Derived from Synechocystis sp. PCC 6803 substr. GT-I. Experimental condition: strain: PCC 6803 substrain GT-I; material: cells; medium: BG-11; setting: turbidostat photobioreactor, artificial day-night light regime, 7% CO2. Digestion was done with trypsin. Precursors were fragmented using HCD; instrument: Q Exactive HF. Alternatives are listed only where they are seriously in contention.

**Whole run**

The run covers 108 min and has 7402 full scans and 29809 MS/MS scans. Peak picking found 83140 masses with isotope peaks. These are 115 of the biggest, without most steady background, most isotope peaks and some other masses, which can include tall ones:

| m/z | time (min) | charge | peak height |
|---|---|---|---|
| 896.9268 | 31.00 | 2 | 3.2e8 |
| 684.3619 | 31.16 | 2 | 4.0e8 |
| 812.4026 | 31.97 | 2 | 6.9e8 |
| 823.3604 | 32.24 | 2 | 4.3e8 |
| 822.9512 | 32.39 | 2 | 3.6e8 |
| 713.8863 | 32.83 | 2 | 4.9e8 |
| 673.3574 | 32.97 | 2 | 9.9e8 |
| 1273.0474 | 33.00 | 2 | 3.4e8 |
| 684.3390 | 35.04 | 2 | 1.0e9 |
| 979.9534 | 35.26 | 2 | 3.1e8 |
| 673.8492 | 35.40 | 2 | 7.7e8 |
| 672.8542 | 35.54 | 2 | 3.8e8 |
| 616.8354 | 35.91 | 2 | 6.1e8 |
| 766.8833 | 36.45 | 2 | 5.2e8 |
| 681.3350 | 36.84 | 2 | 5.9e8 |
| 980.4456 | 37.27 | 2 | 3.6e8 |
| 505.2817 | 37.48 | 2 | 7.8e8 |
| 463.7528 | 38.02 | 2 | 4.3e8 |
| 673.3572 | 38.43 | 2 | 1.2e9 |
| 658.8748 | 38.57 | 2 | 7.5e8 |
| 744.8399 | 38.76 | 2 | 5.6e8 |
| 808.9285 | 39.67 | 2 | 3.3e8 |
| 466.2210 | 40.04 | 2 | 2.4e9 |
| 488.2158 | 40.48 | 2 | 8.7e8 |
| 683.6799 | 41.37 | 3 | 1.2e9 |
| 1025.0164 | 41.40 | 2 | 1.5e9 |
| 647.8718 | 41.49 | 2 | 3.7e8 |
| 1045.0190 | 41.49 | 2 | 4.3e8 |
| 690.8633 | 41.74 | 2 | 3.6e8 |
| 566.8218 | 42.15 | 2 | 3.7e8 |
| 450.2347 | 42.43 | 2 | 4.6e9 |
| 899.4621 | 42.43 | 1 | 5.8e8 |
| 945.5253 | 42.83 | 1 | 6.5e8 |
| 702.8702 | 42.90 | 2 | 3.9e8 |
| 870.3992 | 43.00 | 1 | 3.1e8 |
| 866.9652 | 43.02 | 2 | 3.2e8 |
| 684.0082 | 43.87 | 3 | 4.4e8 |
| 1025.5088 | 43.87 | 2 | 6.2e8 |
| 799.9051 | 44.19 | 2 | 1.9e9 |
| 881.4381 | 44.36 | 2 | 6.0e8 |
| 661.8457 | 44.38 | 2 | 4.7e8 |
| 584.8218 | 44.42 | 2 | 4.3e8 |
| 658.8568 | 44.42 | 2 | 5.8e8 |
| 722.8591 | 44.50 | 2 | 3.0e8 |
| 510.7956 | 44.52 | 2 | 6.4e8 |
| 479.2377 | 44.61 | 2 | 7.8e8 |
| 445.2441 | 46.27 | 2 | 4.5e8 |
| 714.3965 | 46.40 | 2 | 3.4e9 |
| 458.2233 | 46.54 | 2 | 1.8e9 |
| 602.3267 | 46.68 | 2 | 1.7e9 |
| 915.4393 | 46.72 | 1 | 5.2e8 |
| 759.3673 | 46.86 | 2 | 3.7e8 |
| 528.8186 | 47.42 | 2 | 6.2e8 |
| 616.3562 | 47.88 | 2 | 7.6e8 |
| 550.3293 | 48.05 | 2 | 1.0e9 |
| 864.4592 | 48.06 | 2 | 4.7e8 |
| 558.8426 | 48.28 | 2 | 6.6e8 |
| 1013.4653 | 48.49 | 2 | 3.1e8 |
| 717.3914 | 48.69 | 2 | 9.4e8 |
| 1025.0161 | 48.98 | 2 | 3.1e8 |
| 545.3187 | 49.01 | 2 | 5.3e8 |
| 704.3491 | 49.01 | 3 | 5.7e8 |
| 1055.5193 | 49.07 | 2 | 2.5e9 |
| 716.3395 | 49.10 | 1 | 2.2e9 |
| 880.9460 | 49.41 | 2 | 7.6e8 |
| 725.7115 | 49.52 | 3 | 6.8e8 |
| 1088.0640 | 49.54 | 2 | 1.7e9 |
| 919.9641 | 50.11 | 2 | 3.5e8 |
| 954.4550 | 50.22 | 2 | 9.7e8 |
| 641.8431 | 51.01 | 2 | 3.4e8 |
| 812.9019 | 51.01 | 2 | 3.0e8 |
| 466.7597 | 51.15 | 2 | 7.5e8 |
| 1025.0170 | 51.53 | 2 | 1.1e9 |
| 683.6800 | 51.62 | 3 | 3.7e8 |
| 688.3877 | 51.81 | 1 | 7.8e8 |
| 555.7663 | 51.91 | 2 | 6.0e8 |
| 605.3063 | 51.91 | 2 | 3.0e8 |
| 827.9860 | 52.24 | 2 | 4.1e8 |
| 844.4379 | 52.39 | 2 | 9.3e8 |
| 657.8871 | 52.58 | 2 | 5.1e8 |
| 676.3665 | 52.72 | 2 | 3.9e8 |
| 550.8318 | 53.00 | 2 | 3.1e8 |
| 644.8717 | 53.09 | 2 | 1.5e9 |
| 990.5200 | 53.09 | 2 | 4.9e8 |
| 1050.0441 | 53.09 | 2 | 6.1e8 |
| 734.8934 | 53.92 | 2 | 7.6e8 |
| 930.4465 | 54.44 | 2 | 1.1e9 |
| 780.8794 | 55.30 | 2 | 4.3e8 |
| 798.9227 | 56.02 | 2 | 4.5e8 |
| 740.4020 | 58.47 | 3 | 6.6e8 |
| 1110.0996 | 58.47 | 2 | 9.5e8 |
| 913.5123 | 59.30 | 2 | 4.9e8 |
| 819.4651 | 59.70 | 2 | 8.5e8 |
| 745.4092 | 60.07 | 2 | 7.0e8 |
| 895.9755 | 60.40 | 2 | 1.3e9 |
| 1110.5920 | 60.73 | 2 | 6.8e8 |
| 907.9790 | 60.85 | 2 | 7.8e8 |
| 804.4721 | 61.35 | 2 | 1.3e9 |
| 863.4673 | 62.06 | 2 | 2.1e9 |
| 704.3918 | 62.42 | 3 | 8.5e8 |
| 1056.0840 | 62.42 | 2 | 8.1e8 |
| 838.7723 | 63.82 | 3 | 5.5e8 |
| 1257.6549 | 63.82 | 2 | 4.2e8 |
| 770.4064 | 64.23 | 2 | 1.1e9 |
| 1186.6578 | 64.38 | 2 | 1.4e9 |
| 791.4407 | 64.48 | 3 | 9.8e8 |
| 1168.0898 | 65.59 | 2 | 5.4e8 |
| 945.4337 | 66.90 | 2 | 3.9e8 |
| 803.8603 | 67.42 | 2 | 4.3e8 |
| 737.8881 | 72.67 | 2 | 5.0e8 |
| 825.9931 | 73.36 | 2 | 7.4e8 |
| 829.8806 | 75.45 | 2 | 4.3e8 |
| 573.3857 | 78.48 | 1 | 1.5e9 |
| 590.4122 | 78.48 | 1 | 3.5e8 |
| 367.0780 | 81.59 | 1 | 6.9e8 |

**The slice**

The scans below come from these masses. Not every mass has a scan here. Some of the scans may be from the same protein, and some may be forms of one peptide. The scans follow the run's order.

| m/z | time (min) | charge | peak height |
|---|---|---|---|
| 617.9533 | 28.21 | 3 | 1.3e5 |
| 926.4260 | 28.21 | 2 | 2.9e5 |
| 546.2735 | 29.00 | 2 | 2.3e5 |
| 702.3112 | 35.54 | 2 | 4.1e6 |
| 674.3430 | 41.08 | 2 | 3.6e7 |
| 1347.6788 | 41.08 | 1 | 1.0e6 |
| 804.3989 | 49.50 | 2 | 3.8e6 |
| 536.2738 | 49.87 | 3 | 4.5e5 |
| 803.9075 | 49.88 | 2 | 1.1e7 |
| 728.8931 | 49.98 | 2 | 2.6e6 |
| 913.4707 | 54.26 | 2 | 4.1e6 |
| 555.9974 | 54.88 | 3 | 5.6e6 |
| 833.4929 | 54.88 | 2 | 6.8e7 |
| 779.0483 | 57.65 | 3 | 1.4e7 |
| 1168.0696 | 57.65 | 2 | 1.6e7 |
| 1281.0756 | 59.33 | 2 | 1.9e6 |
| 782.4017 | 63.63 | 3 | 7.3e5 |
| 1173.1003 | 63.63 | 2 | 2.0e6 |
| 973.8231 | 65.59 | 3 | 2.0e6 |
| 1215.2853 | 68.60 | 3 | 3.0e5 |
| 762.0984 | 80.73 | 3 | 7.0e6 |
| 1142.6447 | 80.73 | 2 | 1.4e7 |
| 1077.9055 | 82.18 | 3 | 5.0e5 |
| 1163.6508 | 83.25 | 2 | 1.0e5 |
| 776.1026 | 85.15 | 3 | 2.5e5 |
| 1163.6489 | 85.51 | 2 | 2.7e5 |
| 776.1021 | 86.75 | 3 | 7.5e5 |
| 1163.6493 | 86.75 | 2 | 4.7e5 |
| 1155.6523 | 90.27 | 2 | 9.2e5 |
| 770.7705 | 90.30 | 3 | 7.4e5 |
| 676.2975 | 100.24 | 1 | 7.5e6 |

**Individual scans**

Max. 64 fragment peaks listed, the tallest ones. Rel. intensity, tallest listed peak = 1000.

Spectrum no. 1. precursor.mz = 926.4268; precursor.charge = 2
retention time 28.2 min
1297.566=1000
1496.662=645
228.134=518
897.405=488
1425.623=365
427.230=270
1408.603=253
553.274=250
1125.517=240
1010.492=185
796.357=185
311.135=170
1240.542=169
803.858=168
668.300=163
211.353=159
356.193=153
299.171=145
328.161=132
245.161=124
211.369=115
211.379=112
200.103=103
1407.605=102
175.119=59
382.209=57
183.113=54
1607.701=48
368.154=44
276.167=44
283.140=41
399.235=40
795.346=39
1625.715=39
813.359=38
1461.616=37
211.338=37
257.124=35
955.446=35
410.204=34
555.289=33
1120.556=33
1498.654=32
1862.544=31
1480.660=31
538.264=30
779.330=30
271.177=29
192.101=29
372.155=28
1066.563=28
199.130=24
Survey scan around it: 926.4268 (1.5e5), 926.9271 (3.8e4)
Candidates: {"GAVQAQGDDITQN(deam)GGYTR": "99%"}
Explained peaks:
* 175.119 = y1
* 200.103 = int. QA
* 228.134 = b3
* 257.124 = int. AQG
* 276.167 = y2
* 299.171 = int. AVQ
* 328.161 = int. QAQ
* 356.193 = b4
* 372.155 = int. AQGD
* 399.235 = a5
* 410.204 = b5-17
* 427.230 = b5
* 538.264 = b6-17
* 553.274 = y5
* 555.289 = b6
* 668.300 = y6
* 779.330 = y7-17
* 796.357 = y7
* 803.858 = y15-18^2+
* 897.405 = y8
* 955.446 = b10
* 1010.492 = y9
* 1125.517 = y10
* 1240.542 = y11
* 1297.566 = y12
* 1407.605 = y13-18
* 1408.603 = y13-17
* 1425.623 = y13
* 1496.662 = y14
* 1607.701 = y15-17

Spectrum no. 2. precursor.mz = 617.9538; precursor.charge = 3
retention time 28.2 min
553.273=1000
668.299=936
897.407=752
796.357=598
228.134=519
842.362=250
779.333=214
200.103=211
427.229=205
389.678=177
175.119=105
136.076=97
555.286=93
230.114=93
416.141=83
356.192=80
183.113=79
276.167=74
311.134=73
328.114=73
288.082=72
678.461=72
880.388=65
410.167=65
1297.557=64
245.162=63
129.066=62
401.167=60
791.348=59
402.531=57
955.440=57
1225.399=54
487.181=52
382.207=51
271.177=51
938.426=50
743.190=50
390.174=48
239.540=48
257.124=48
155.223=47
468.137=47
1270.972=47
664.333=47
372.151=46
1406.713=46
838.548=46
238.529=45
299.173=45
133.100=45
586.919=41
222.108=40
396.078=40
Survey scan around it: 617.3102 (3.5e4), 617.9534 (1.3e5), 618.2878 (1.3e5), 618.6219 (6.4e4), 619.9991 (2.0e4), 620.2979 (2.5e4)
The same neutral mass as scan 1, in a different charge state and at about the same time. Recurring here: that scan's b10, y1, y2, y5, y6, y7, y8 and y12.
Candidates: {"GAVQAQGDDITQN(deam)GGYTR": "99%"}
Explained peaks:
* 129.066 = b2
* 136.076 = immonium Y
* 175.119 = y1
* 200.103 = int. QA
* 228.134 = b3
* 230.114 = int. TQ
* 257.124 = int. AQG
* 276.167 = y2
* 288.082 = int. GDD
* 299.173 = int. AVQ
* 356.192 = b4
* 372.151 = int. AQGD
* 389.678 = y7-18^2+
* 401.167 = int. GDDI
* 416.141 = int. QGDD
* 427.229 = b5
* 553.273 = y5
* 555.286 = b6
* 668.299 = y6
* 779.333 = y7-17
* 796.357 = y7
* 842.362 = b9
* 897.407 = y8
* 938.426 = b10-17
* 955.440 = b10
* 1297.557 = y12

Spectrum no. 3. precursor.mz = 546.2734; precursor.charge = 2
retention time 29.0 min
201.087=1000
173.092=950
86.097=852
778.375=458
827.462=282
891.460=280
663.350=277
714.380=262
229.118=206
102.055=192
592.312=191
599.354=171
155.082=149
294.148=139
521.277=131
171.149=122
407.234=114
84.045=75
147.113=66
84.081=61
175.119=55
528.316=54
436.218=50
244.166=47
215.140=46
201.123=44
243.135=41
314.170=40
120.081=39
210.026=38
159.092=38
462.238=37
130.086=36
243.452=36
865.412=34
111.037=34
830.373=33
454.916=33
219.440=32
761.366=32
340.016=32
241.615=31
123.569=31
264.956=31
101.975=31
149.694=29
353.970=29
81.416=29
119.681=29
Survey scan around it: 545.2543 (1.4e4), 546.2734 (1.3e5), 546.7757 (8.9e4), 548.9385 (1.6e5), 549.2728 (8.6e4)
Candidates: {"AELDAANLM(ox)K": "99%"}
Explained peaks:
* 84.045 = immonium E-18
* 84.081 = immonium K-17
* 86.097 = immonium L/I
* 102.055 = immonium E
* 130.086 = y1-17
* 147.113 = y1
* 173.092 = a2
* 201.087 = b2
* 201.123 = int. LD-28
* 215.140 = int. EL-28
* 229.118 = int. LD
* 243.135 = int. EL
* 294.148 = y2
* 314.170 = b3
* 407.234 = y3
* 521.277 = y4
* 528.316 = y5-64
* 592.312 = y5
* 599.354 = y6-64
* 663.350 = y6
* 714.380 = y7-64
* 778.375 = y7
* 827.462 = y8-64
* 891.460 = y8

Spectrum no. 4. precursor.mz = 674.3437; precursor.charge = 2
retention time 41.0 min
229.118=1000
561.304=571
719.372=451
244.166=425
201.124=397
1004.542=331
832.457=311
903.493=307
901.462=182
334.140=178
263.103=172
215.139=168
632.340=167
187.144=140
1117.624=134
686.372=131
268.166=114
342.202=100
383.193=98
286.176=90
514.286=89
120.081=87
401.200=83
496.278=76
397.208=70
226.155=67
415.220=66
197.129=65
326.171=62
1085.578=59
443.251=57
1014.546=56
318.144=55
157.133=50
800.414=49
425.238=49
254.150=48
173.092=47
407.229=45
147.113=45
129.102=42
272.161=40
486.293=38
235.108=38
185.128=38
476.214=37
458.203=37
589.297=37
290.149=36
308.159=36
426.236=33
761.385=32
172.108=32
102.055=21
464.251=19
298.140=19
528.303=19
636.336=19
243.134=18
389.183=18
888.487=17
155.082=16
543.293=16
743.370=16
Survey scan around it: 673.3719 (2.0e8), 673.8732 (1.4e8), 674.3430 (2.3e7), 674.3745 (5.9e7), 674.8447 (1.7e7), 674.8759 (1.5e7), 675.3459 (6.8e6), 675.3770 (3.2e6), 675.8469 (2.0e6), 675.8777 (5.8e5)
Candidates: {"FDAITNPAELEK": "90%"}
Explained peaks:
* 102.055 = immonium E
* 120.081 = immonium F
* 129.102 = y1-18
* 147.113 = y1
* 235.108 = a2
* 263.103 = b2
* 334.140 = b3
* 543.293 = y10^2+
* 686.372 = y6
* 800.414 = y7
* 901.462 = y8
* 1014.546 = y9
* 1085.578 = y10
Probably co-isolated: VEITAISAPGYPK, 2+, precursor 673.37. Ions: b2 229.118, y2 244.166, b3 342.202, y3 407.229, b4 443.251, y4 464.251, b5 514.286, y5 561.304, y6 632.340, y7 719.372, y8 832.457, y9 903.493, y10 1004.542, y11 1117.624

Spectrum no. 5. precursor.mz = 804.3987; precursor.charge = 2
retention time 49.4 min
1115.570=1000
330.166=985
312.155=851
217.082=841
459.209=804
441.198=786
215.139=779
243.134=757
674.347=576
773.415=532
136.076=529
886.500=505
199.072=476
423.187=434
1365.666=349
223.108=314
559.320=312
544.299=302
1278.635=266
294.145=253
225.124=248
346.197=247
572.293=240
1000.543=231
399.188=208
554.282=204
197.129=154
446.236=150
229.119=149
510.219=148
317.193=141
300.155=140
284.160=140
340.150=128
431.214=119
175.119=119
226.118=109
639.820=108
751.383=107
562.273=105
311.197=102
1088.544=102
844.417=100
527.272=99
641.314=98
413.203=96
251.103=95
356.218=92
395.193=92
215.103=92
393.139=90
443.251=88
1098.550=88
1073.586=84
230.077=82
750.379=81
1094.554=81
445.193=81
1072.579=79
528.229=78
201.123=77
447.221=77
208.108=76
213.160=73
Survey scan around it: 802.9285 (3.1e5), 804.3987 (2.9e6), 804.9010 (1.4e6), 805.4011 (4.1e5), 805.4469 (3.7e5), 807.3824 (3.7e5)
Candidates: {"ELSYN(deam)NLVDLEAAR": "98%"}
Explained peaks:
* 136.076 = immonium Y
* 175.119 = y1
* 201.123 = int. LS
* 213.160 = int. LV
* 215.103 = int. VD
* 215.139 = a2
* 223.108 = int. SY-28
* 225.124 = b2-18
* 229.119 = int. DL
* 230.077 = int. N(deam)N
* 243.134 = b2
* 251.103 = int. SY
* 312.155 = b3-18
* 317.193 = y3
* 330.166 = b3
* 393.139 = int. YN(deam)N
* 446.236 = y4
* 559.320 = y5
* 639.820 = y11^2+
* 674.347 = y6
* 773.415 = y7
* 886.500 = y8
* 1000.543 = y9
* 1098.550 = y10-17
* 1115.570 = y10
* 1278.635 = y11
* 1365.666 = y12

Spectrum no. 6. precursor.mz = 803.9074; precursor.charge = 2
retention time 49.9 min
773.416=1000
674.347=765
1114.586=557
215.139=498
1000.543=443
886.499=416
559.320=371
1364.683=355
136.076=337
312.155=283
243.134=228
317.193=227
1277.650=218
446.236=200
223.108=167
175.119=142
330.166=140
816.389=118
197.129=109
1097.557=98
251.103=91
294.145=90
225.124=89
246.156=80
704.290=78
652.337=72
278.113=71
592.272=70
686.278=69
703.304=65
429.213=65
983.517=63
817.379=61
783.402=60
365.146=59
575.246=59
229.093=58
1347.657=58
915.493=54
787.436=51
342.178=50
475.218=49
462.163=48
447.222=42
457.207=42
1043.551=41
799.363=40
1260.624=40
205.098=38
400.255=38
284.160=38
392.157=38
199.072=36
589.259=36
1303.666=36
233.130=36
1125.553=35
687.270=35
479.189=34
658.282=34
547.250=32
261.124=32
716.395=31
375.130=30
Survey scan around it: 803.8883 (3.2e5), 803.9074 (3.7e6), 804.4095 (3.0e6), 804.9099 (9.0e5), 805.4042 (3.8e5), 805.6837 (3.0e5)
Against scan 5, the neutral mass is about 0.98 Da lighter. The peaks in common include that scan's y1, y3, y4, y5, y6, y7, y8 and y9. Moved by the same mass: scan 5's y10 to 1114.586, y11 to 1277.650, y12 to 1364.683.
Candidates: {"ELSYNNLVDLEAAR": "99%"}
Explained peaks:
* 136.076 = immonium Y
* 175.119 = y1
* 215.139 = a2
* 223.108 = int. SY-28
* 225.124 = b2-18
* 229.093 = int. NN
* 243.134 = b2
* 246.156 = y2
* 251.103 = int. SY
* 278.113 = int. YN
* 312.155 = b3-18
* 317.193 = y3
* 330.166 = b3
* 342.178 = int. NNL
* 365.146 = int. SYN
* 392.157 = int. YNN
* 429.213 = y4-17
* 446.236 = y4
* 475.218 = b4-18
* 479.189 = int. SYNN
* 559.320 = y5
* 589.259 = b5-18
* 674.347 = y6
* 703.304 = b6-18
* 704.290 = b6-17
* 773.416 = y7
* 816.389 = b7-18
* 817.379 = b7-17
* 886.499 = y8
* 983.517 = y9-17
* 1000.543 = y9
* 1097.557 = y10-17
* 1114.586 = y10
* 1260.624 = y11-17
* 1277.650 = y11
* 1347.657 = y12-17
* 1364.683 = y12
Probably co-isolated: SDTPYQQALEELGR, 2+, precursor 803.89. Ions: y6 716.395, y7 787.436, y8 915.493, y9 1043.551, y11 1303.666

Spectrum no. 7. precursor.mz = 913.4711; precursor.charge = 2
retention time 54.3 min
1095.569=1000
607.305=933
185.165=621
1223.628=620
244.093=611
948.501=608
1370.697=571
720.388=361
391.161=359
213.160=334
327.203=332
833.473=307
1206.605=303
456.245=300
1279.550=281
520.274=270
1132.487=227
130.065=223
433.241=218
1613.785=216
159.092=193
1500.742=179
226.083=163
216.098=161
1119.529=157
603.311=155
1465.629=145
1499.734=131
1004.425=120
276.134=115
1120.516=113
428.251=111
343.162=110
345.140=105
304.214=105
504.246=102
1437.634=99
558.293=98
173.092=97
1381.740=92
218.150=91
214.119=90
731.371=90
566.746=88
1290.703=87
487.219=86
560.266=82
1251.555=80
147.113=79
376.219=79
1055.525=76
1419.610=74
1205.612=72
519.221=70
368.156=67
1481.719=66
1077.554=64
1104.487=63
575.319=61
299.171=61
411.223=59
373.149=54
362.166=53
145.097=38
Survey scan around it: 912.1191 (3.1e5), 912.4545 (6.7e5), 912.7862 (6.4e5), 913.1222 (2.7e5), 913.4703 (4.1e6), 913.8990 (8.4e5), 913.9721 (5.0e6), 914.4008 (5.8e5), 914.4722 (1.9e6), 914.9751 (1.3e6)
Candidates: {"LVNEFQFDLISSGGTAK": "99%"}
Explained peaks:
* 145.097 = int. TA-28
* 147.113 = y1
* 173.092 = int. TA
* 185.165 = a2
* 213.160 = b2
* 214.119 = int. VN
* 216.098 = int. GGT
* 218.150 = y2
* 226.083 = int. NE-18
* 244.093 = int. NE
* 276.134 = int. FQ
* 327.203 = b3
* 343.162 = int. VNE
* 373.149 = int. NEF-18
* 376.219 = y4
* 391.161 = int. NEF
* 428.251 = a4
* 433.241 = y5
* 456.245 = b4
* 504.246 = int. QFDL
* 519.221 = int. NEFQ
* 520.274 = y6
* 575.319 = a5
* 603.311 = b5
* 607.305 = y7
* 720.388 = y8
* 731.371 = b6
* 833.473 = y9
* 948.501 = y10
* 1077.554 = y11-18
* 1095.569 = y11
* 1205.612 = y12-18
* 1206.605 = y12-17
* 1223.628 = y12
* 1370.697 = y13
* 1481.719 = y14-18
* 1499.734 = y14
* 1500.742 = y14 M+1
* 1613.785 = y15

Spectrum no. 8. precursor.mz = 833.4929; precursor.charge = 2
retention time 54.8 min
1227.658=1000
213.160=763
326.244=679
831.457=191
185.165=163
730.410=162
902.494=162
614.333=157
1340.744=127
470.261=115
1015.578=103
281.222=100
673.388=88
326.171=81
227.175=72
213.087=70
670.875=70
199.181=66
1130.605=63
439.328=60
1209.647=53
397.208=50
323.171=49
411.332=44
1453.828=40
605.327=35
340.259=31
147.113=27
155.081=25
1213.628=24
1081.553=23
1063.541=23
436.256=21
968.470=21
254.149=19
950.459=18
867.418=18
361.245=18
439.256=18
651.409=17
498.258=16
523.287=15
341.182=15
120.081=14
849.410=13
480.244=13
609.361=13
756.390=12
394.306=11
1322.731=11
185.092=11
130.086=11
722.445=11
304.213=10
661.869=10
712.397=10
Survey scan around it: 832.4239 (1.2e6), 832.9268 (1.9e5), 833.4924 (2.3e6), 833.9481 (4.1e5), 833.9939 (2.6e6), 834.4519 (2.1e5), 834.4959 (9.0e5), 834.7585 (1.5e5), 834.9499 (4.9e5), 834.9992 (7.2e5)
Candidates: {"VLILPDLATGPSQTIK": "99%"}
Explained peaks:
* 130.086 = y1-17
* 147.113 = y1
* 155.081 = int. GP
* 185.092 = int. PS
* 185.165 = a2
* 199.181 = int. LI-28
* 213.087 = int. PD
* 213.160 = b2
* 227.175 = int. LI
* 326.171 = int. LPD
* 326.244 = b3
* 340.259 = int. LIL
* 361.245 = y3
* 397.208 = int. PDLA
* 411.332 = a4
* 439.256 = int. ILPD
* 439.328 = b4
* 498.258 = int. PDLAT
* 605.327 = y12-18^2+
* 614.333 = y12^2+
* 651.409 = b6
* 661.869 = y13-18^2+
* 670.875 = y13^2+
* 673.388 = y6
* 712.397 = y7-18
* 730.410 = y7
* 831.457 = y8
* 902.494 = y9
* 1015.578 = y10
* 1130.605 = y11
* 1209.647 = y12-18
* 1227.658 = y12
* 1322.731 = y13-18
* 1340.744 = y13
* 1453.828 = y14

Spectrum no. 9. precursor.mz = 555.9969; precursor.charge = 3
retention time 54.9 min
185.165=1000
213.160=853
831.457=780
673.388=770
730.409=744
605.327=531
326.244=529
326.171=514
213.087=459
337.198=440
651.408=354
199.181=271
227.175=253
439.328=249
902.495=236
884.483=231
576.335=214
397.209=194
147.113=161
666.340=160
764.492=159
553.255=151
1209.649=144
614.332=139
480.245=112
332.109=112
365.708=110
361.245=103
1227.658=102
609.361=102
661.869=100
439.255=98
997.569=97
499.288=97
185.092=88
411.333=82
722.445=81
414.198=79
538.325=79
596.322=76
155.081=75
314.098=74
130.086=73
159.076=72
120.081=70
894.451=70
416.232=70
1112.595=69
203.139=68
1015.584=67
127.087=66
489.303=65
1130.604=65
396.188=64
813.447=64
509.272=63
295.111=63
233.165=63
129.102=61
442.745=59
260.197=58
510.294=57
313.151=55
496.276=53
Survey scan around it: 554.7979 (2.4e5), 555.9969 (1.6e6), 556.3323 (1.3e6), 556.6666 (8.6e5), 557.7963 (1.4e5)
Same neutral mass as scan 8, in a different charge state and at about the same time. The peaks in common include scan 8's y6, y7, y8, y9, y10, y11, y12 and y12^2+.
Candidates: {"VLILPDLATGPSQTIK": "99%"}
Explained peaks:
* 127.087 = int. GP-28
* 129.102 = y1-18
* 130.086 = y1-17
* 147.113 = y1
* 155.081 = int. GP
* 159.076 = int. TG
* 185.092 = int. PS
* 185.165 = a2
* 199.181 = int. LI-28
* 213.087 = int. PD
* 213.160 = b2
* 227.175 = int. LI
* 260.197 = y2
* 313.151 = int. PSQ
* 326.171 = int. LPD
* 326.244 = b3
* 337.198 = y6^2+
* 361.245 = y3
* 365.708 = y7^2+
* 397.209 = int. PDLA
* 411.333 = a4
* 414.198 = int. PSQT
* 416.232 = y8^2+
* 439.255 = int. ILPD
* 439.328 = b4
* 442.745 = y9-18^2+
* 489.303 = y4
* 499.288 = y10-18^2+
* 576.335 = y5
* 605.327 = y12-18^2+
* 614.332 = y12^2+
* 651.408 = b6
* 661.869 = y13-18^2+
* 673.388 = y6
* 730.409 = y7
* 764.492 = b7
* 813.447 = y8-18
* 831.457 = y8
* 884.483 = y9-18
* 902.495 = y9
* 997.569 = y10-18
* 1015.584 = y10
* 1112.595 = y11-18
* 1130.604 = y11
* 1209.649 = y12-18
* 1227.658 = y12

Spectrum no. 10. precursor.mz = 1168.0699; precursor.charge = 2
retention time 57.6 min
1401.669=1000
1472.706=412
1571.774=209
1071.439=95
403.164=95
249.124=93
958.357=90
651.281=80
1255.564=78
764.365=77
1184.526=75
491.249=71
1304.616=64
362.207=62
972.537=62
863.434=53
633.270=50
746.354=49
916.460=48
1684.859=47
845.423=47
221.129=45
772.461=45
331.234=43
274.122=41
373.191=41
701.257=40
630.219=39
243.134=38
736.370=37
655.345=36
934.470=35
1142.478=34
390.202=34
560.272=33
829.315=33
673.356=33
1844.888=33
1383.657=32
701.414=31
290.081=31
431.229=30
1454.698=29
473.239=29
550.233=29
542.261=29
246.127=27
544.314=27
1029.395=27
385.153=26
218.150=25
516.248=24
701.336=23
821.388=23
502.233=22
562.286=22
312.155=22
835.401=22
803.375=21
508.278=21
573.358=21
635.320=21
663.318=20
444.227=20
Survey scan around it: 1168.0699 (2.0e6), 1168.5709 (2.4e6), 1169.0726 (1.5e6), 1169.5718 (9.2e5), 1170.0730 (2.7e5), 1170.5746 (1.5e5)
Candidates: {"TFLEC(cam)IVAPGC(cam)DAEAQEILAK": "99%"}
Explained peaks:
* 218.150 = y2
* 221.129 = a2
* 243.134 = int. LE
* 246.127 = int. C(cam)I-28
* 249.124 = b2
* 274.122 = int. C(cam)I
* 290.081 = int. EC(cam)
* 331.234 = y3
* 362.207 = b3
* 373.191 = int. C(cam)IV
* 385.153 = int. LEC(cam)-18
* 390.202 = int. FLE
* 403.164 = int. LEC(cam)
* 444.227 = int. C(cam)IVA
* 473.239 = b4-18
* 491.249 = b4
* 502.233 = int. EC(cam)IV
* 516.248 = int. LEC(cam)I
* 550.233 = int. FLEC(cam)
* 573.358 = y5
* 630.219 = int. PGC(cam)DAE
* 633.270 = b5-18
* 651.281 = b5
* 701.336 = y13^2+
* 701.414 = y6
* 736.370 = a6
* 746.354 = b6-18
* 764.365 = b6
* 772.461 = y7
* 845.423 = b7-18
* 863.434 = b7
* 916.460 = b8-18
* 934.470 = b8
* 972.537 = y9
* 1304.616 = y12
* 1383.657 = y13-18
* 1401.669 = y13
* 1454.698 = y14-18
* 1472.706 = y14
* 1571.774 = y15
* 1684.859 = y16
* 1844.888 = y17

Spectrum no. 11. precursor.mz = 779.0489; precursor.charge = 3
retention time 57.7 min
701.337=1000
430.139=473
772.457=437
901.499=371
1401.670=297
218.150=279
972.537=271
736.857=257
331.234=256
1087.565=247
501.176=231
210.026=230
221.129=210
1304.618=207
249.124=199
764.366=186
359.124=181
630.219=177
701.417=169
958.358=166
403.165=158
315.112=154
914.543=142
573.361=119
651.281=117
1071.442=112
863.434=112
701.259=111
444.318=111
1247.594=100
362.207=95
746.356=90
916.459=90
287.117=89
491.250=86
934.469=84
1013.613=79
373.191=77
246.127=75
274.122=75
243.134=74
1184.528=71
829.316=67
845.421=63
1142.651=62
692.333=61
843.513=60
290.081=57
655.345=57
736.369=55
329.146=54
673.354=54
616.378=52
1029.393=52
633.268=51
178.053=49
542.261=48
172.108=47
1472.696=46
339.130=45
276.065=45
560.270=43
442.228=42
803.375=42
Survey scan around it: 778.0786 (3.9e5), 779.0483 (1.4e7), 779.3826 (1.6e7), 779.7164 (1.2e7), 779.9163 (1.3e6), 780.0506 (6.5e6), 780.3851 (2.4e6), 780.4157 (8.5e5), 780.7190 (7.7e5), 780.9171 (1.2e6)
The same neutral mass as scan 10, at another charge and at about the same time. Shared peaks include that scan's y5, y6, y7, y9, y12, y13, y13^2+ and y14.
Candidates: {"TFLEC(cam)IVAPGC(cam)DAEAQEILAK": "99%"}
Explained peaks:
* 218.150 = y2
* 221.129 = a2
* 243.134 = int. LE
* 246.127 = int. C(cam)I-28
* 249.124 = b2
* 274.122 = int. C(cam)I
* 276.065 = int. C(cam)D
* 290.081 = int. EC(cam)
* 315.112 = int. PGC(cam)
* 329.146 = int. EAQ
* 331.234 = y3
* 362.207 = b3
* 373.191 = int. C(cam)IV
* 403.165 = int. LEC(cam)
* 430.139 = int. PGC(cam)D
* 442.228 = int. AQEI
* 444.318 = y4
* 491.250 = b4
* 501.176 = int. PGC(cam)DA
* 573.361 = y5
* 630.219 = int. PGC(cam)DAE
* 633.268 = b5-18
* 651.281 = b5
* 692.333 = y13-18^2+
* 701.337 = y13^2+
* 701.417 = y6
* 736.369 = a6
* 736.857 = y14^2+
* 746.356 = b6-18
* 764.366 = b6
* 772.457 = y7
* 845.421 = b7-18
* 863.434 = b7
* 901.499 = y8
* 916.459 = b8-18
* 934.469 = b8
* 972.537 = y9
* 1087.565 = y10
* 1247.594 = y11
* 1304.618 = y12
* 1401.670 = y13
* 1472.696 = y14

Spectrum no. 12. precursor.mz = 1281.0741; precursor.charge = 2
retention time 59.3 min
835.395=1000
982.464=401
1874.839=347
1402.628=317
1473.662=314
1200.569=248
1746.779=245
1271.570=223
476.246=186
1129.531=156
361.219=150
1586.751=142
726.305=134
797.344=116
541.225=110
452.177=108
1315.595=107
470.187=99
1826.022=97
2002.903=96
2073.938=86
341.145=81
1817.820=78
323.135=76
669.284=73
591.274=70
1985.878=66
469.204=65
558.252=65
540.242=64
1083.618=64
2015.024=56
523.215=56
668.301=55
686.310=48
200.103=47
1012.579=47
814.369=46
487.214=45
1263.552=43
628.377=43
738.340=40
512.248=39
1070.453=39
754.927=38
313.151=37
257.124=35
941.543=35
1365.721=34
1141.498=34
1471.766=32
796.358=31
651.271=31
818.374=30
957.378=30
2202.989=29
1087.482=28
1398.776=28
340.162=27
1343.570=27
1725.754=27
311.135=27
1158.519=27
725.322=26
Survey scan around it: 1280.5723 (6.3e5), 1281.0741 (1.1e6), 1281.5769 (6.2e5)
Candidates: {"QAGTEAQGAC(cam)LASDAFFPFDDSVR as its M+1 isotope": "99%"}
Explained peaks:
* 200.103 = b2
* 257.124 = b3
* 340.162 = b4-18
* 341.145 = b4-17
* 361.219 = y3
* 469.204 = b5-18
* 470.187 = b5-17
* 476.246 = y4
* 487.214 = b5
* 540.242 = b6-18
* 541.225 = b6-17
* 558.252 = b6
* 591.274 = y5
* 668.301 = b7-18
* 669.284 = b7-17
* 686.310 = b7
* 725.322 = b8-18
* 726.305 = b8-17
* 738.340 = y6
* 796.358 = b9-18
* 797.344 = b9-17
* 814.369 = b9
* 818.374 = y7-17
* 835.395 = y7
* 957.378 = b10-17
* 982.464 = y8
* 1070.453 = b11-17
* 1087.482 = b11
* 1129.531 = y9
* 1141.498 = b12-17
* 1158.519 = b12
* 1200.569 = y10
* 1271.570 = precursor-18^2+
* 1315.595 = y11
* 1402.628 = y12
* 1473.662 = y13
* 1586.751 = y14
* 1725.754 = b17
* 1746.779 = y15
* 1817.820 = y16
* 1874.839 = y17
* 1985.878 = y18-17
* 2002.903 = y18
* 2073.938 = y19
* 2202.989 = y20

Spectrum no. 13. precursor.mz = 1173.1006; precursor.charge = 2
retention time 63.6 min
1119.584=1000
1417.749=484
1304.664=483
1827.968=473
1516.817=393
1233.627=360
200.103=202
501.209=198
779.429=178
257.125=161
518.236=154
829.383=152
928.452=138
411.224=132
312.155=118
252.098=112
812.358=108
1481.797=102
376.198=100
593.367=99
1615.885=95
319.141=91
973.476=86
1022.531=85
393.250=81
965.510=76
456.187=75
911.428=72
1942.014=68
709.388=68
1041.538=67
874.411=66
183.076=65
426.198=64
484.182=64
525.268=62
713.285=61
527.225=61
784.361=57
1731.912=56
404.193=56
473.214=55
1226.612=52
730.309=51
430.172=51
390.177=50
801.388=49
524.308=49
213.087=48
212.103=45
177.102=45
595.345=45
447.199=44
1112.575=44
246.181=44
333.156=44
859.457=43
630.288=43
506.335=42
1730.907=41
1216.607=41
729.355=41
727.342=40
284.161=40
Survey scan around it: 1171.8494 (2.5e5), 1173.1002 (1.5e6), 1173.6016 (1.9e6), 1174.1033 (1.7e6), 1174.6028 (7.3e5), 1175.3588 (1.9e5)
Candidates: {"AQGFNPDVVIANPGWGESLFVK": "99%"}
Explained peaks:
* 183.076 = b2-17
* 200.103 = b2
* 212.103 = int. NP
* 213.087 = int. PD
* 246.181 = y2
* 257.125 = b3
* 312.155 = int. PDV
* 319.141 = int. GFN
* 333.156 = int. QGF
* 376.198 = a4
* 393.250 = y3
* 404.193 = b4
* 411.224 = int. PDVV
* 426.198 = int. NPDV
* 430.172 = int. GWGE
* 447.199 = int. QGFN
* 501.209 = b5-17
* 506.335 = y4
* 518.236 = b5
* 524.308 = int. PDVVI
* 527.225 = int. PGWGE
* 593.367 = y5
* 595.345 = int. PDVVIA
* 713.285 = b7-17
* 730.309 = b7
* 779.429 = y7
* 801.388 = a8
* 812.358 = b8-17
* 829.383 = b8
* 911.428 = b9-17
* 928.452 = b9
* 965.510 = y8
* 1022.531 = y9
* 1041.538 = b10
* 1112.575 = b11
* 1119.584 = y10
* 1216.607 = y11-17
* 1226.612 = b12
* 1233.627 = y11
* 1304.664 = y12
* 1417.749 = y13
* 1516.817 = y14
* 1615.885 = y15
* 1730.907 = y16
* 1731.912 = y16 M+1
* 1827.968 = y17
* 1942.014 = y18

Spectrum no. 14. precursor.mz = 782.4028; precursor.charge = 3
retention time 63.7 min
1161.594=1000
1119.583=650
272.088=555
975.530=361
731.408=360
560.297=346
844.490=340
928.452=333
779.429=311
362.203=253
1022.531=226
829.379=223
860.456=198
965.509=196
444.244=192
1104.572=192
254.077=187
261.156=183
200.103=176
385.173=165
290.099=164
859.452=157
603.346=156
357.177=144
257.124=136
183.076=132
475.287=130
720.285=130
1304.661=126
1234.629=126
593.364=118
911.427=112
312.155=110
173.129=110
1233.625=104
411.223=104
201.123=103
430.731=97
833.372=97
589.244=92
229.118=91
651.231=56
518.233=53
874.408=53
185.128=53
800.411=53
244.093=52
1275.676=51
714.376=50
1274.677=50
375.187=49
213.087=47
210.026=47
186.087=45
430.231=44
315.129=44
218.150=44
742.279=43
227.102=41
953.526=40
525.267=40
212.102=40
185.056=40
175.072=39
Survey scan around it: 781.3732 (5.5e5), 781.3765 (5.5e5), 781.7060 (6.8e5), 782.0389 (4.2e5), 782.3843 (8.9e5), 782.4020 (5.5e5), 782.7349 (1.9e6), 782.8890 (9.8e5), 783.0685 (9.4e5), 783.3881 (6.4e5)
The same neutral mass as scan 13, at another charge and at about the same time. The peaks in common include that scan's b9, y5, y7, y8, y9, y10, y11 and y12.
Candidates: {"AQGFNPDVVIANPGWGESLFVK": "99%"}
Explained peaks:
* 183.076 = b2-17
* 200.103 = b2
* 257.124 = b3
* 312.155 = int. PDV
* 411.223 = int. PDVV
* 518.233 = b5
* 560.297 = y10^2+
* 593.364 = y5
* 779.429 = y7
* 829.379 = b8
* 911.427 = b9-17
* 928.452 = b9
* 965.509 = y8
* 1022.531 = y9
* 1119.583 = y10
* 1233.625 = y11
* 1234.629 = y11 M+1
* 1304.661 = y12

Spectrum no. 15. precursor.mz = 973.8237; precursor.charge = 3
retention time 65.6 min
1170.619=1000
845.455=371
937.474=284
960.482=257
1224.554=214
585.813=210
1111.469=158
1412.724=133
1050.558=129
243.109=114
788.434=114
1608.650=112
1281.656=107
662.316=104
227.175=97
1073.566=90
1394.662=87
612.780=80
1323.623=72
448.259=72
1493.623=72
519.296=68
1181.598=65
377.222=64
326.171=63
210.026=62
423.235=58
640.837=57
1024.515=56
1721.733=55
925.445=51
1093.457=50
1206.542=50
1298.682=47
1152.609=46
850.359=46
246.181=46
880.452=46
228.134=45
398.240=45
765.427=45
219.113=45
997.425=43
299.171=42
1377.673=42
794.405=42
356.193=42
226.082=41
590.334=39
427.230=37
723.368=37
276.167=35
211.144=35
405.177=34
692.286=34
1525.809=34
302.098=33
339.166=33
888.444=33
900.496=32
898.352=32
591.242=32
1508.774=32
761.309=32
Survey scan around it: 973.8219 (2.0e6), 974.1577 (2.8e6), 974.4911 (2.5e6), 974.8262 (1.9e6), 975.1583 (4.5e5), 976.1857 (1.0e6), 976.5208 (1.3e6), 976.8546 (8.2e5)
Candidates: {"AFN(deam)ADATSAFGGIVALNQPLDGPTAAAMVK": "95%"}
Explained peaks:
* 211.144 = int. PL
* 219.113 = b2
* 228.134 = int. LN
* 243.109 = int. NQ
* 246.181 = y2
* 299.171 = int. ALN
* 302.098 = int. N(deam)AD
* 326.171 = int. PLD
* 356.193 = int. LNQ
* 377.222 = y3
* 398.240 = int. VALN
* 405.177 = b4
* 423.235 = y9^2+
* 427.230 = int. ALNQ
* 448.259 = y4
* 519.296 = y5
* 585.813 = y12^2+
* 590.334 = y6
* 591.242 = b6
* 640.837 = y13-18^2+
* 692.286 = b7
* 761.309 = b8-18
* 788.434 = y8
* 845.455 = y9
* 850.359 = b9
* 960.482 = y10
* 997.425 = b10
* 1073.566 = y11
* 1093.457 = b12-18
* 1111.469 = b12
* 1152.609 = y12-18
* 1170.619 = y12
* 1206.542 = b13-18
* 1224.554 = b13
* 1281.656 = y13-17
* 1298.682 = y13
* 1323.623 = b14
* 1394.662 = b15
* 1412.724 = y14
* 1508.774 = y15-17
* 1525.809 = y15

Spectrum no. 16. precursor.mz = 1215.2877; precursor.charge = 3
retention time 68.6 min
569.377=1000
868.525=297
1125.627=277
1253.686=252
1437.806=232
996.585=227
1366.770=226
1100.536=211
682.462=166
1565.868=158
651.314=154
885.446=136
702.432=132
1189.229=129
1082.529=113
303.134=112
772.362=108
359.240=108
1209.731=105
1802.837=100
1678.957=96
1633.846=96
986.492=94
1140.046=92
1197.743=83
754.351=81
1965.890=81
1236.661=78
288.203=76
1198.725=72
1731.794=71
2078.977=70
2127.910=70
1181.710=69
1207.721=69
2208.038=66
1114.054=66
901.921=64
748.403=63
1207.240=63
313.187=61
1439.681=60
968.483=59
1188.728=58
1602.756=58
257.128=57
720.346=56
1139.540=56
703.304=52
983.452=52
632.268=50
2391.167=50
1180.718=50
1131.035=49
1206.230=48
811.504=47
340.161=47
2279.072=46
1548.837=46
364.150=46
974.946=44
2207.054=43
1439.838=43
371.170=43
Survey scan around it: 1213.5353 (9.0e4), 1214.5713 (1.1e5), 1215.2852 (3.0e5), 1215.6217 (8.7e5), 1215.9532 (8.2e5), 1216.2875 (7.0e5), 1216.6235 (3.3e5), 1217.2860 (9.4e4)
Candidates: {"N(deam)FAHTTVLTNPNQYEAYLQALQEQGEIPLALR": "95%"}
Explained peaks:
* 288.203 = y2
* 313.187 = int. LQA
* 340.161 = int. HTT
* 359.240 = y3
* 364.150 = int. YEA
* 569.377 = y5
* 632.268 = int. PNQYE
* 682.462 = y6
* 703.304 = int. PNQYEA
* 720.346 = b13^2+
* 754.351 = b7-18
* 772.362 = b7
* 811.504 = y7
* 868.525 = y8
* 885.446 = b8
* 901.921 = b16^2+
* 968.483 = b9-18
* 974.946 = b17-17^2+
* 983.452 = b17^2+
* 986.492 = b9
* 996.585 = y9
* 1082.529 = b10-18
* 1100.536 = b10
* 1125.627 = y10
* 1131.035 = b20-17^2+
* 1139.540 = b20^2+
* 1140.046 = b20^2+ M+1
* 1236.661 = y11-17
* 1253.686 = y11
* 1366.770 = y12
* 1437.806 = y13
* 1439.681 = b13
* 1548.837 = y14-17
* 1565.868 = y14
* 1602.756 = b14
* 1678.957 = y15
* 1731.794 = b15
* 1802.837 = b16
* 1965.890 = b17
* 2078.977 = b18
* 2207.054 = b19
* 2391.167 = b21

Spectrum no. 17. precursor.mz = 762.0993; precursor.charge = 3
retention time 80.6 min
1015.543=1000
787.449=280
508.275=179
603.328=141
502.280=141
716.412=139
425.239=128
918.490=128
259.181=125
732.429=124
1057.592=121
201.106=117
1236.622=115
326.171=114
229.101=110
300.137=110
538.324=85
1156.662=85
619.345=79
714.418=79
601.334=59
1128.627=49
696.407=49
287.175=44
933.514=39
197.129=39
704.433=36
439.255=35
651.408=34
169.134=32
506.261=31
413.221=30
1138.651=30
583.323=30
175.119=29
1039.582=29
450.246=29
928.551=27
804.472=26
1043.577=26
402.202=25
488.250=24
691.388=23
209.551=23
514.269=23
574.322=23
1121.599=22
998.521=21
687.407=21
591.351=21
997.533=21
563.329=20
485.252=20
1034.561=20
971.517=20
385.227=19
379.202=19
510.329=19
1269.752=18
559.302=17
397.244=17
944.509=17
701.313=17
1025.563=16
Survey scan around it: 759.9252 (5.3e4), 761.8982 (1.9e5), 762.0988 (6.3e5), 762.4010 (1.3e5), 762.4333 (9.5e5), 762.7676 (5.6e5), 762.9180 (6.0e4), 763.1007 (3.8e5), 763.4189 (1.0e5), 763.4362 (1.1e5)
Candidates: {"LGSTFLLPVEVIPMALTPVMR": "99%"}
Explained peaks:
* 169.134 = int. PV-28
* 175.119 = y1
* 197.129 = int. PV
* 201.106 = int. PM-28
* 229.101 = int. PM
* 300.137 = int. PMA
* 326.171 = int. PVE
* 385.227 = y7-18^2+
* 413.221 = int. IPMA
* 425.239 = int. PVEV
* 439.255 = int. LPVE
* 485.252 = y4-17
* 488.250 = b5-18
* 502.280 = y4
* 506.261 = b5
* 508.275 = y9^2+
* 514.269 = int. PMALT
* 538.324 = int. PVEVI
* 591.351 = a6
* 601.334 = b6-18
* 603.328 = y5
* 619.345 = b6
* 704.433 = a7
* 714.418 = b7-18
* 716.412 = y6
* 732.429 = b7
* 787.449 = y7
* 918.490 = y8
* 928.551 = b9
* 997.533 = y9-18
* 998.521 = y9-17
* 1015.543 = y9
* 1039.582 = b10-18
* 1057.592 = b10
* 1128.627 = y10
* 1138.651 = b11-18
* 1156.662 = b11
* 1269.752 = b12

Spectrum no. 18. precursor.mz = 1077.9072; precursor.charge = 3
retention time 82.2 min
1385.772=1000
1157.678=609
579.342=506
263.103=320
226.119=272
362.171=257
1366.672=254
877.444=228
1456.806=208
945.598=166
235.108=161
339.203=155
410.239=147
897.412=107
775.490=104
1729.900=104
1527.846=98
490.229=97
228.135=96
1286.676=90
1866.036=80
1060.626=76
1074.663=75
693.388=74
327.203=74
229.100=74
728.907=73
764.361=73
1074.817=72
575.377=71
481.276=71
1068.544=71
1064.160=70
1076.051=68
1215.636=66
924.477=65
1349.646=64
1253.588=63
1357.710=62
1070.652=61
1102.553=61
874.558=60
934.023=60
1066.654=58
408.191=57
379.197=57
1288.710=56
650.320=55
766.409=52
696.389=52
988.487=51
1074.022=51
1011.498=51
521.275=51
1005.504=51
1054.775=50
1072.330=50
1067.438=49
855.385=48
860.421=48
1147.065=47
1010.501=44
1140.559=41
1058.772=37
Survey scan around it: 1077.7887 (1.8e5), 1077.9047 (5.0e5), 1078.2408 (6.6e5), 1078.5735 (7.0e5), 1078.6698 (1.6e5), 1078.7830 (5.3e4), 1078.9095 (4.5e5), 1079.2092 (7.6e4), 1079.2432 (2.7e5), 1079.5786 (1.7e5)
Candidates: {"DFVQPFYIENLPQLAAPMPN(deam)AVTVLTTLK": "99%"}
Explained peaks:
* 226.119 = int. QP
* 228.135 = int. VQ
* 229.100 = int. PM
* 235.108 = a2
* 263.103 = b2
* 339.203 = int. LPQ
* 362.171 = b3
* 408.191 = int. PFY
* 410.239 = int. PQLA
* 481.276 = int. PQLAA
* 490.229 = b4
* 521.275 = int. PFYI
* 575.377 = y5
* 579.342 = y11^2+
* 650.320 = int. PFYIE
* 693.388 = y13^2+
* 728.907 = y14^2+
* 764.361 = int. PFYIEN
* 775.490 = y7
* 874.558 = y8
* 897.412 = b7
* 945.598 = y9
* 1010.501 = b8
* 1011.498 = b8 M+1
* 1060.626 = y10
* 1157.678 = y11
* 1253.588 = b10
* 1288.710 = y12
* 1349.646 = b11-17
* 1366.672 = b11
* 1385.772 = y13
* 1456.806 = y14
* 1527.846 = y15
* 1866.036 = y18

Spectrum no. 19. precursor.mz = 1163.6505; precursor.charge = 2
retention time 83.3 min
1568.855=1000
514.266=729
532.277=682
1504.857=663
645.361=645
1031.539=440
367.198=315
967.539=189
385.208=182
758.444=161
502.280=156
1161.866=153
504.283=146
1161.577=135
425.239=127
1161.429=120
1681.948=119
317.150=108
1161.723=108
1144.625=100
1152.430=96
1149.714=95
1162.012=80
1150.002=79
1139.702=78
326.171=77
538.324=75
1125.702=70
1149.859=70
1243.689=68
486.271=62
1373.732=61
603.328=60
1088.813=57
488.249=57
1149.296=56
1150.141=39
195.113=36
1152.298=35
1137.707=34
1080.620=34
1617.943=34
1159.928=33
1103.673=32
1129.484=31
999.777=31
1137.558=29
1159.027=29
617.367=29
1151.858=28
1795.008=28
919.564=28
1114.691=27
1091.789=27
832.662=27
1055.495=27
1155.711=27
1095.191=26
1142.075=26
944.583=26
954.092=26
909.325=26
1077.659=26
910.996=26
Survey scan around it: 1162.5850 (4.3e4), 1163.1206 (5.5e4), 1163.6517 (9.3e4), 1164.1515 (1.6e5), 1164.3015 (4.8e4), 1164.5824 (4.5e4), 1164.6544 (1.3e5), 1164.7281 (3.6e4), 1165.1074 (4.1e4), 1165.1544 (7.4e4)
Candidates: {"(+26)-LGSTFLLPVEVIPM(ox)ALTPVMR": "40%"}
Explained peaks:
* 326.171 = int. PVE
* 367.198 = b4-18
* 385.208 = b4
* 425.239 = int. PVEV
* 502.280 = y4
* 504.283 = a5
* 514.266 = b5-18
* 532.277 = b5
* 538.324 = int. PVEVI
* 603.328 = y5
* 617.367 = a6
* 645.361 = b6
* 758.444 = b7
* 967.539 = y9-64
* 1031.539 = y9
* 1080.620 = y10-64
* 1144.625 = y10
* 1243.689 = y11
* 1504.857 = y14-64
* 1568.855 = y14
* 1617.943 = y15-64
* 1681.948 = y15
* 1795.008 = y16

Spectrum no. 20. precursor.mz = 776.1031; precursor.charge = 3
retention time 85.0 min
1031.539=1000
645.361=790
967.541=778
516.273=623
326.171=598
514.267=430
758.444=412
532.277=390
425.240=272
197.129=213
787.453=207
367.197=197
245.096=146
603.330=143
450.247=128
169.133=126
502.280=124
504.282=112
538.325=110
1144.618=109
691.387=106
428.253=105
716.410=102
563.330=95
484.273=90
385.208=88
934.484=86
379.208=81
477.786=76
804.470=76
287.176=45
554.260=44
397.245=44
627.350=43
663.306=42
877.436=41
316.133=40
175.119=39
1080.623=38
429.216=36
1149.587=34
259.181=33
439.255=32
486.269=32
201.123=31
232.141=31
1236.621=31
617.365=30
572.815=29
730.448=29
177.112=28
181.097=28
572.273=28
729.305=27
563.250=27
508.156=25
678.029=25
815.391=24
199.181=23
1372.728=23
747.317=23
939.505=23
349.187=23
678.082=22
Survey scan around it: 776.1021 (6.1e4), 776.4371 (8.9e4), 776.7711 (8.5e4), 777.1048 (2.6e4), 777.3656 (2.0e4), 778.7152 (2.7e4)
Against scan 17, the neutral mass is about 42.01 Da heavier. Shared peaks include that scan's y1, y4, y5, y6 and y7.
Candidates: {"(+26)-LGSTFLLPVEVIPM(ox)ALTPVMR": "90%"}
Explained peaks:
* 169.133 = a2
* 175.119 = y1
* 197.129 = b2
* 245.096 = int. PM(ox)
* 316.133 = int. PM(ox)A
* 326.171 = int. PVE
* 367.197 = b4-18
* 385.208 = b4
* 425.240 = int. PVEV
* 429.216 = int. IPM(ox)A
* 439.255 = int. LPVE
* 484.273 = y4-18
* 502.280 = y4
* 504.282 = a5
* 514.267 = b5-18
* 516.273 = y9^2+
* 532.277 = b5
* 538.325 = int. PVEVI
* 572.815 = y10^2+
* 603.330 = y5
* 617.365 = a6
* 627.350 = b6-18
* 645.361 = b6
* 716.410 = y6
* 730.448 = a7
* 758.444 = b7
* 787.453 = y7
* 934.484 = y8
* 967.541 = y9-64
* 1031.539 = y9
* 1080.623 = y10-64
* 1144.618 = y10
* 1372.728 = y12

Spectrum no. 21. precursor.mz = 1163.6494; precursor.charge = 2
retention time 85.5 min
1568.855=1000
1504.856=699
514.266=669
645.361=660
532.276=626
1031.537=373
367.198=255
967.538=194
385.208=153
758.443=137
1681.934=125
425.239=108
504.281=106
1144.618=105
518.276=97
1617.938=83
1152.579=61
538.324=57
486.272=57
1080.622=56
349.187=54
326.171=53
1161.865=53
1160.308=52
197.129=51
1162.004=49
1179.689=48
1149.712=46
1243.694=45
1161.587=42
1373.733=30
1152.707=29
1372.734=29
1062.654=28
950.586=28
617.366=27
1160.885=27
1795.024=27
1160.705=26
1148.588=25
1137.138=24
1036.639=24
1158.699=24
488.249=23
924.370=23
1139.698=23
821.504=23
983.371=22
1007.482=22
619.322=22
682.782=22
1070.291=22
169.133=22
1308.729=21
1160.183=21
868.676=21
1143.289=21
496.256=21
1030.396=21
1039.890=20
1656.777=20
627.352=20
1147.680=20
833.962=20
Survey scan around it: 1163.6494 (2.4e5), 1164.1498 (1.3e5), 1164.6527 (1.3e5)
The same neutral mass as scan 20, at another charge and at about the same time. A modification may sit on another residue here, which would move the fragments between the two sites. Recurring here: scan 20's b2, b4, b5, b6, b7, y9, y10 and y12.
Candidates: {"(+26)-LGSTFLLPVEVIPMALTPVM(ox)R": "90%"}
Explained peaks:
* 169.133 = a2
* 197.129 = b2
* 326.171 = int. PVE
* 367.198 = b4-18
* 385.208 = b4
* 425.239 = int. PVEV
* 504.281 = a5
* 514.266 = b5-18
* 518.276 = y4
* 532.276 = b5
* 538.324 = int. PVEVI
* 617.366 = a6
* 619.322 = y5
* 627.352 = b6-18
* 645.361 = b6
* 758.443 = b7
* 967.538 = y9-64
* 1031.537 = y9
* 1080.622 = y10-64
* 1144.618 = y10
* 1179.689 = y11-64
* 1243.694 = y11
* 1308.729 = y12-64
* 1372.734 = y12
* 1373.733 = y12 M+1
* 1504.856 = y14-64
* 1568.855 = y14
* 1617.938 = y15-64
* 1681.934 = y15
* 1795.024 = y16

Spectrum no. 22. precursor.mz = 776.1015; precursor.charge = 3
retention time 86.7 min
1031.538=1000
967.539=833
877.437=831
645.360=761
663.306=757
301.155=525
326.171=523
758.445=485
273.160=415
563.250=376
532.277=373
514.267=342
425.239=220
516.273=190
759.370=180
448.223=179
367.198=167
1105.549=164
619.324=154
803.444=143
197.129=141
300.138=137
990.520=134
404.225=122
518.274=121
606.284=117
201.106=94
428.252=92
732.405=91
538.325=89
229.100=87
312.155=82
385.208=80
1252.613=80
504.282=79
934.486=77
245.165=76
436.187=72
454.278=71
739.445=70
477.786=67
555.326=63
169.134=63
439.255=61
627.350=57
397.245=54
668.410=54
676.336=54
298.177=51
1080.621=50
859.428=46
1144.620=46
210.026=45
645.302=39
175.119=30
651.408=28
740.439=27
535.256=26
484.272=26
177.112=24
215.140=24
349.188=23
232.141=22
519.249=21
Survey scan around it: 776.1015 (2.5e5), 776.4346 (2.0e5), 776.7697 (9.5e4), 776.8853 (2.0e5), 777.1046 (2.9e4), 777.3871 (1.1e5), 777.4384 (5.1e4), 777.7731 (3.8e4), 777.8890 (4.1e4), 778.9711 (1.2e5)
Same neutral mass as scan 21, at another charge. The peaks in common include that scan's b4, b5, b6, b7, y4, y5, y9 and y10.
Candidates: {"(+26)-LGSTFLLPVEVIPMALTPVM(ox)R": "90%"}
Explained peaks:
* 169.134 = a2
* 175.119 = y1
* 197.129 = b2
* 201.106 = int. PM-28
* 215.140 = int. LT
* 229.100 = int. PM
* 298.177 = int. TPV
* 300.138 = int. PMA
* 326.171 = int. PVE
* 367.198 = b4-18
* 385.208 = b4
* 425.239 = int. PVEV
* 439.255 = int. LPVE
* 454.278 = y4-64
* 484.272 = y9-64^2+
* 504.282 = a5
* 514.267 = b5-18
* 516.273 = y9^2+
* 518.274 = y4
* 532.277 = b5
* 538.325 = int. PVEVI
* 555.326 = y5-64
* 619.324 = y5
* 627.350 = b6-18
* 645.360 = b6
* 668.410 = y6-64
* 732.405 = y6
* 739.445 = y7-64
* 740.439 = b7-18
* 758.445 = b7
* 803.444 = y7
* 934.486 = y8
* 967.539 = y9-64
* 1031.538 = y9
* 1080.621 = y10-64
* 1144.620 = y10

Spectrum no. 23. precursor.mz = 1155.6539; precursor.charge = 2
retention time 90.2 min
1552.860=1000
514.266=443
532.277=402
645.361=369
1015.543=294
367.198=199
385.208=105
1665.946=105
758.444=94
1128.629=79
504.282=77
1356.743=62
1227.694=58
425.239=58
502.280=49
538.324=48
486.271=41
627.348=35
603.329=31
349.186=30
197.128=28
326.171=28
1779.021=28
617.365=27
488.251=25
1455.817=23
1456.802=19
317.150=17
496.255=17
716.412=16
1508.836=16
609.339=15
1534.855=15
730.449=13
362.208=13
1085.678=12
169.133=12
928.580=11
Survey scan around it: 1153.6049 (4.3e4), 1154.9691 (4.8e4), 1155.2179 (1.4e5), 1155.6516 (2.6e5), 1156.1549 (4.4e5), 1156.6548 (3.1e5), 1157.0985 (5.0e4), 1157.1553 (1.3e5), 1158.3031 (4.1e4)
Compared with scan 22, this peptide measures about 15.99 Da lighter. The peaks in common include scan 22's b2, b4, b5, b6 and b7. Moved by the same mass: that scan's y4 to 502.280, y5 to 603.329, y6 to 716.412, y9 to 1015.543, y10 to 1128.629.
Candidates: {"(+26)-LGSTFLLPVEVIPMALTPVMR": "90%"}
Explained peaks:
* 169.133 = a2
* 197.128 = b2
* 326.171 = int. PVE
* 362.208 = int. TFL
* 367.198 = b4-18
* 385.208 = b4
* 425.239 = int. PVEV
* 502.280 = y4
* 504.282 = a5
* 514.266 = b5-18
* 532.277 = b5
* 538.324 = int. PVEVI
* 603.329 = y5
* 617.365 = a6
* 627.348 = b6-18
* 645.361 = b6
* 716.412 = y6
* 730.449 = a7
* 758.444 = b7
* 1015.543 = y9
* 1128.629 = y10
* 1227.694 = y11
* 1356.743 = y12
* 1455.817 = y13
* 1534.855 = y14-18
* 1552.860 = y14
* 1665.946 = y15
* 1779.021 = y16

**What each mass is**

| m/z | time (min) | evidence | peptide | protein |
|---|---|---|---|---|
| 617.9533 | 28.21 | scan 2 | GAVQAQGDDITQN(deam)GGYTR | Slr1032 protein (P73142) |
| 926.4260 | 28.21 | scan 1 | GAVQAQGDDITQN(deam)GGYTR | Slr1032 protein (P73142) |
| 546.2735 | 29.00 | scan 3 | AELDAANLM(ox)K | rpiA |
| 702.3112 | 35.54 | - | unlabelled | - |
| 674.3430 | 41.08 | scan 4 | FDAITNPAELEK | rpiA |
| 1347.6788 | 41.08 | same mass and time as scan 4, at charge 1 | FDAITNPAELEK | rpiA |
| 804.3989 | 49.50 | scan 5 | ELSYN(deam)NLVDLEAAR | purH |
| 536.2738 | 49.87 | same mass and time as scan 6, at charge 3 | ELSYNNLVDLEAAR | purH |
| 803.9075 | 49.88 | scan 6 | ELSYNNLVDLEAAR | purH |
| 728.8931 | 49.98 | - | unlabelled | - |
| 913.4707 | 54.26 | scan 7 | LVNEFQFDLISSGGTAK | purH |
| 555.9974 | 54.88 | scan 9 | VLILPDLATGPSQTIK | purH |
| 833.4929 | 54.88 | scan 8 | VLILPDLATGPSQTIK | purH |
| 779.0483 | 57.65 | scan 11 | TFLEC(cam)IVAPGC(cam)DAEAQEILAK | purH |
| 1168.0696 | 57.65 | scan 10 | TFLEC(cam)IVAPGC(cam)DAEAQEILAK | purH |
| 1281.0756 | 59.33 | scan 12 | QAGTEAQGAC(cam)LASDAFFPFDDSVR as its M+1 isotope | purH |
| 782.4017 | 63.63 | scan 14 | AQGFNPDVVIANPGWGESLFVK | Sll1466 protein (P73434) |
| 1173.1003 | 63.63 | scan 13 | AQGFNPDVVIANPGWGESLFVK | Sll1466 protein (P73434) |
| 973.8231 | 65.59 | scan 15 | AFN(deam)ADATSAFGGIVALNQPLDGPTAAAMVK | purH |
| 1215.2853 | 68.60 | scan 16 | N(deam)FAHTTVLTNPNQYEAYLQALQEQGEIPLALR | purH |
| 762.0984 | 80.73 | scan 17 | LGSTFLLPVEVIPMALTPVMR | rpiA |
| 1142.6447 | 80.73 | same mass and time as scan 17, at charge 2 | LGSTFLLPVEVIPMALTPVMR | rpiA |
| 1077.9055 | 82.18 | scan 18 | DFVQPFYIENLPQLAAPMPN(deam)AVTVLTTLK | Slr0458 protein (P74697) |
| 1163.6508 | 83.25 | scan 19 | (+26)-LGSTFLLPVEVIPM(ox)ALTPVMR (only a guess) | rpiA, if the peptide is right |
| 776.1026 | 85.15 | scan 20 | (+26)-LGSTFLLPVEVIPM(ox)ALTPVMR | rpiA |
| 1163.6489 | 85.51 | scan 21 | (+26)-LGSTFLLPVEVIPMALTPVM(ox)R | rpiA |
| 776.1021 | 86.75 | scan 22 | (+26)-LGSTFLLPVEVIPMALTPVM(ox)R | rpiA |
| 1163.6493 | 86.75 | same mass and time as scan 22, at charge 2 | (+26)-LGSTFLLPVEVIPMALTPVM(ox)R | rpiA |
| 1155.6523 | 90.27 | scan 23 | (+26)-LGSTFLLPVEVIPMALTPVMR | rpiA |
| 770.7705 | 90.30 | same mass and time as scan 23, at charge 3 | (+26)-LGSTFLLPVEVIPMALTPVMR | rpiA |
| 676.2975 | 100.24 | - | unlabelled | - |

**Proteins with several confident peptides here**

- Scans 3, 4, 17, 20, 21, 22 and 23: 3 peptides of Ribose-5-phosphate isomerase A (rpiA, Q55766). These scans cover residues 2-11, 134-154 and 188-199 of its 235 residues. Scan 19 may belong here too.
- Scans 5, 6, 7, 8, 9, 10, 11, 12, 15 and 16: 7 peptides of Bifunctional purine biosynthesis protein PurH (purH, P74741). These scans cover residues 22-38, 138-169, 244-257, 294-344, 350-365 and 445-468 of its 511 residues.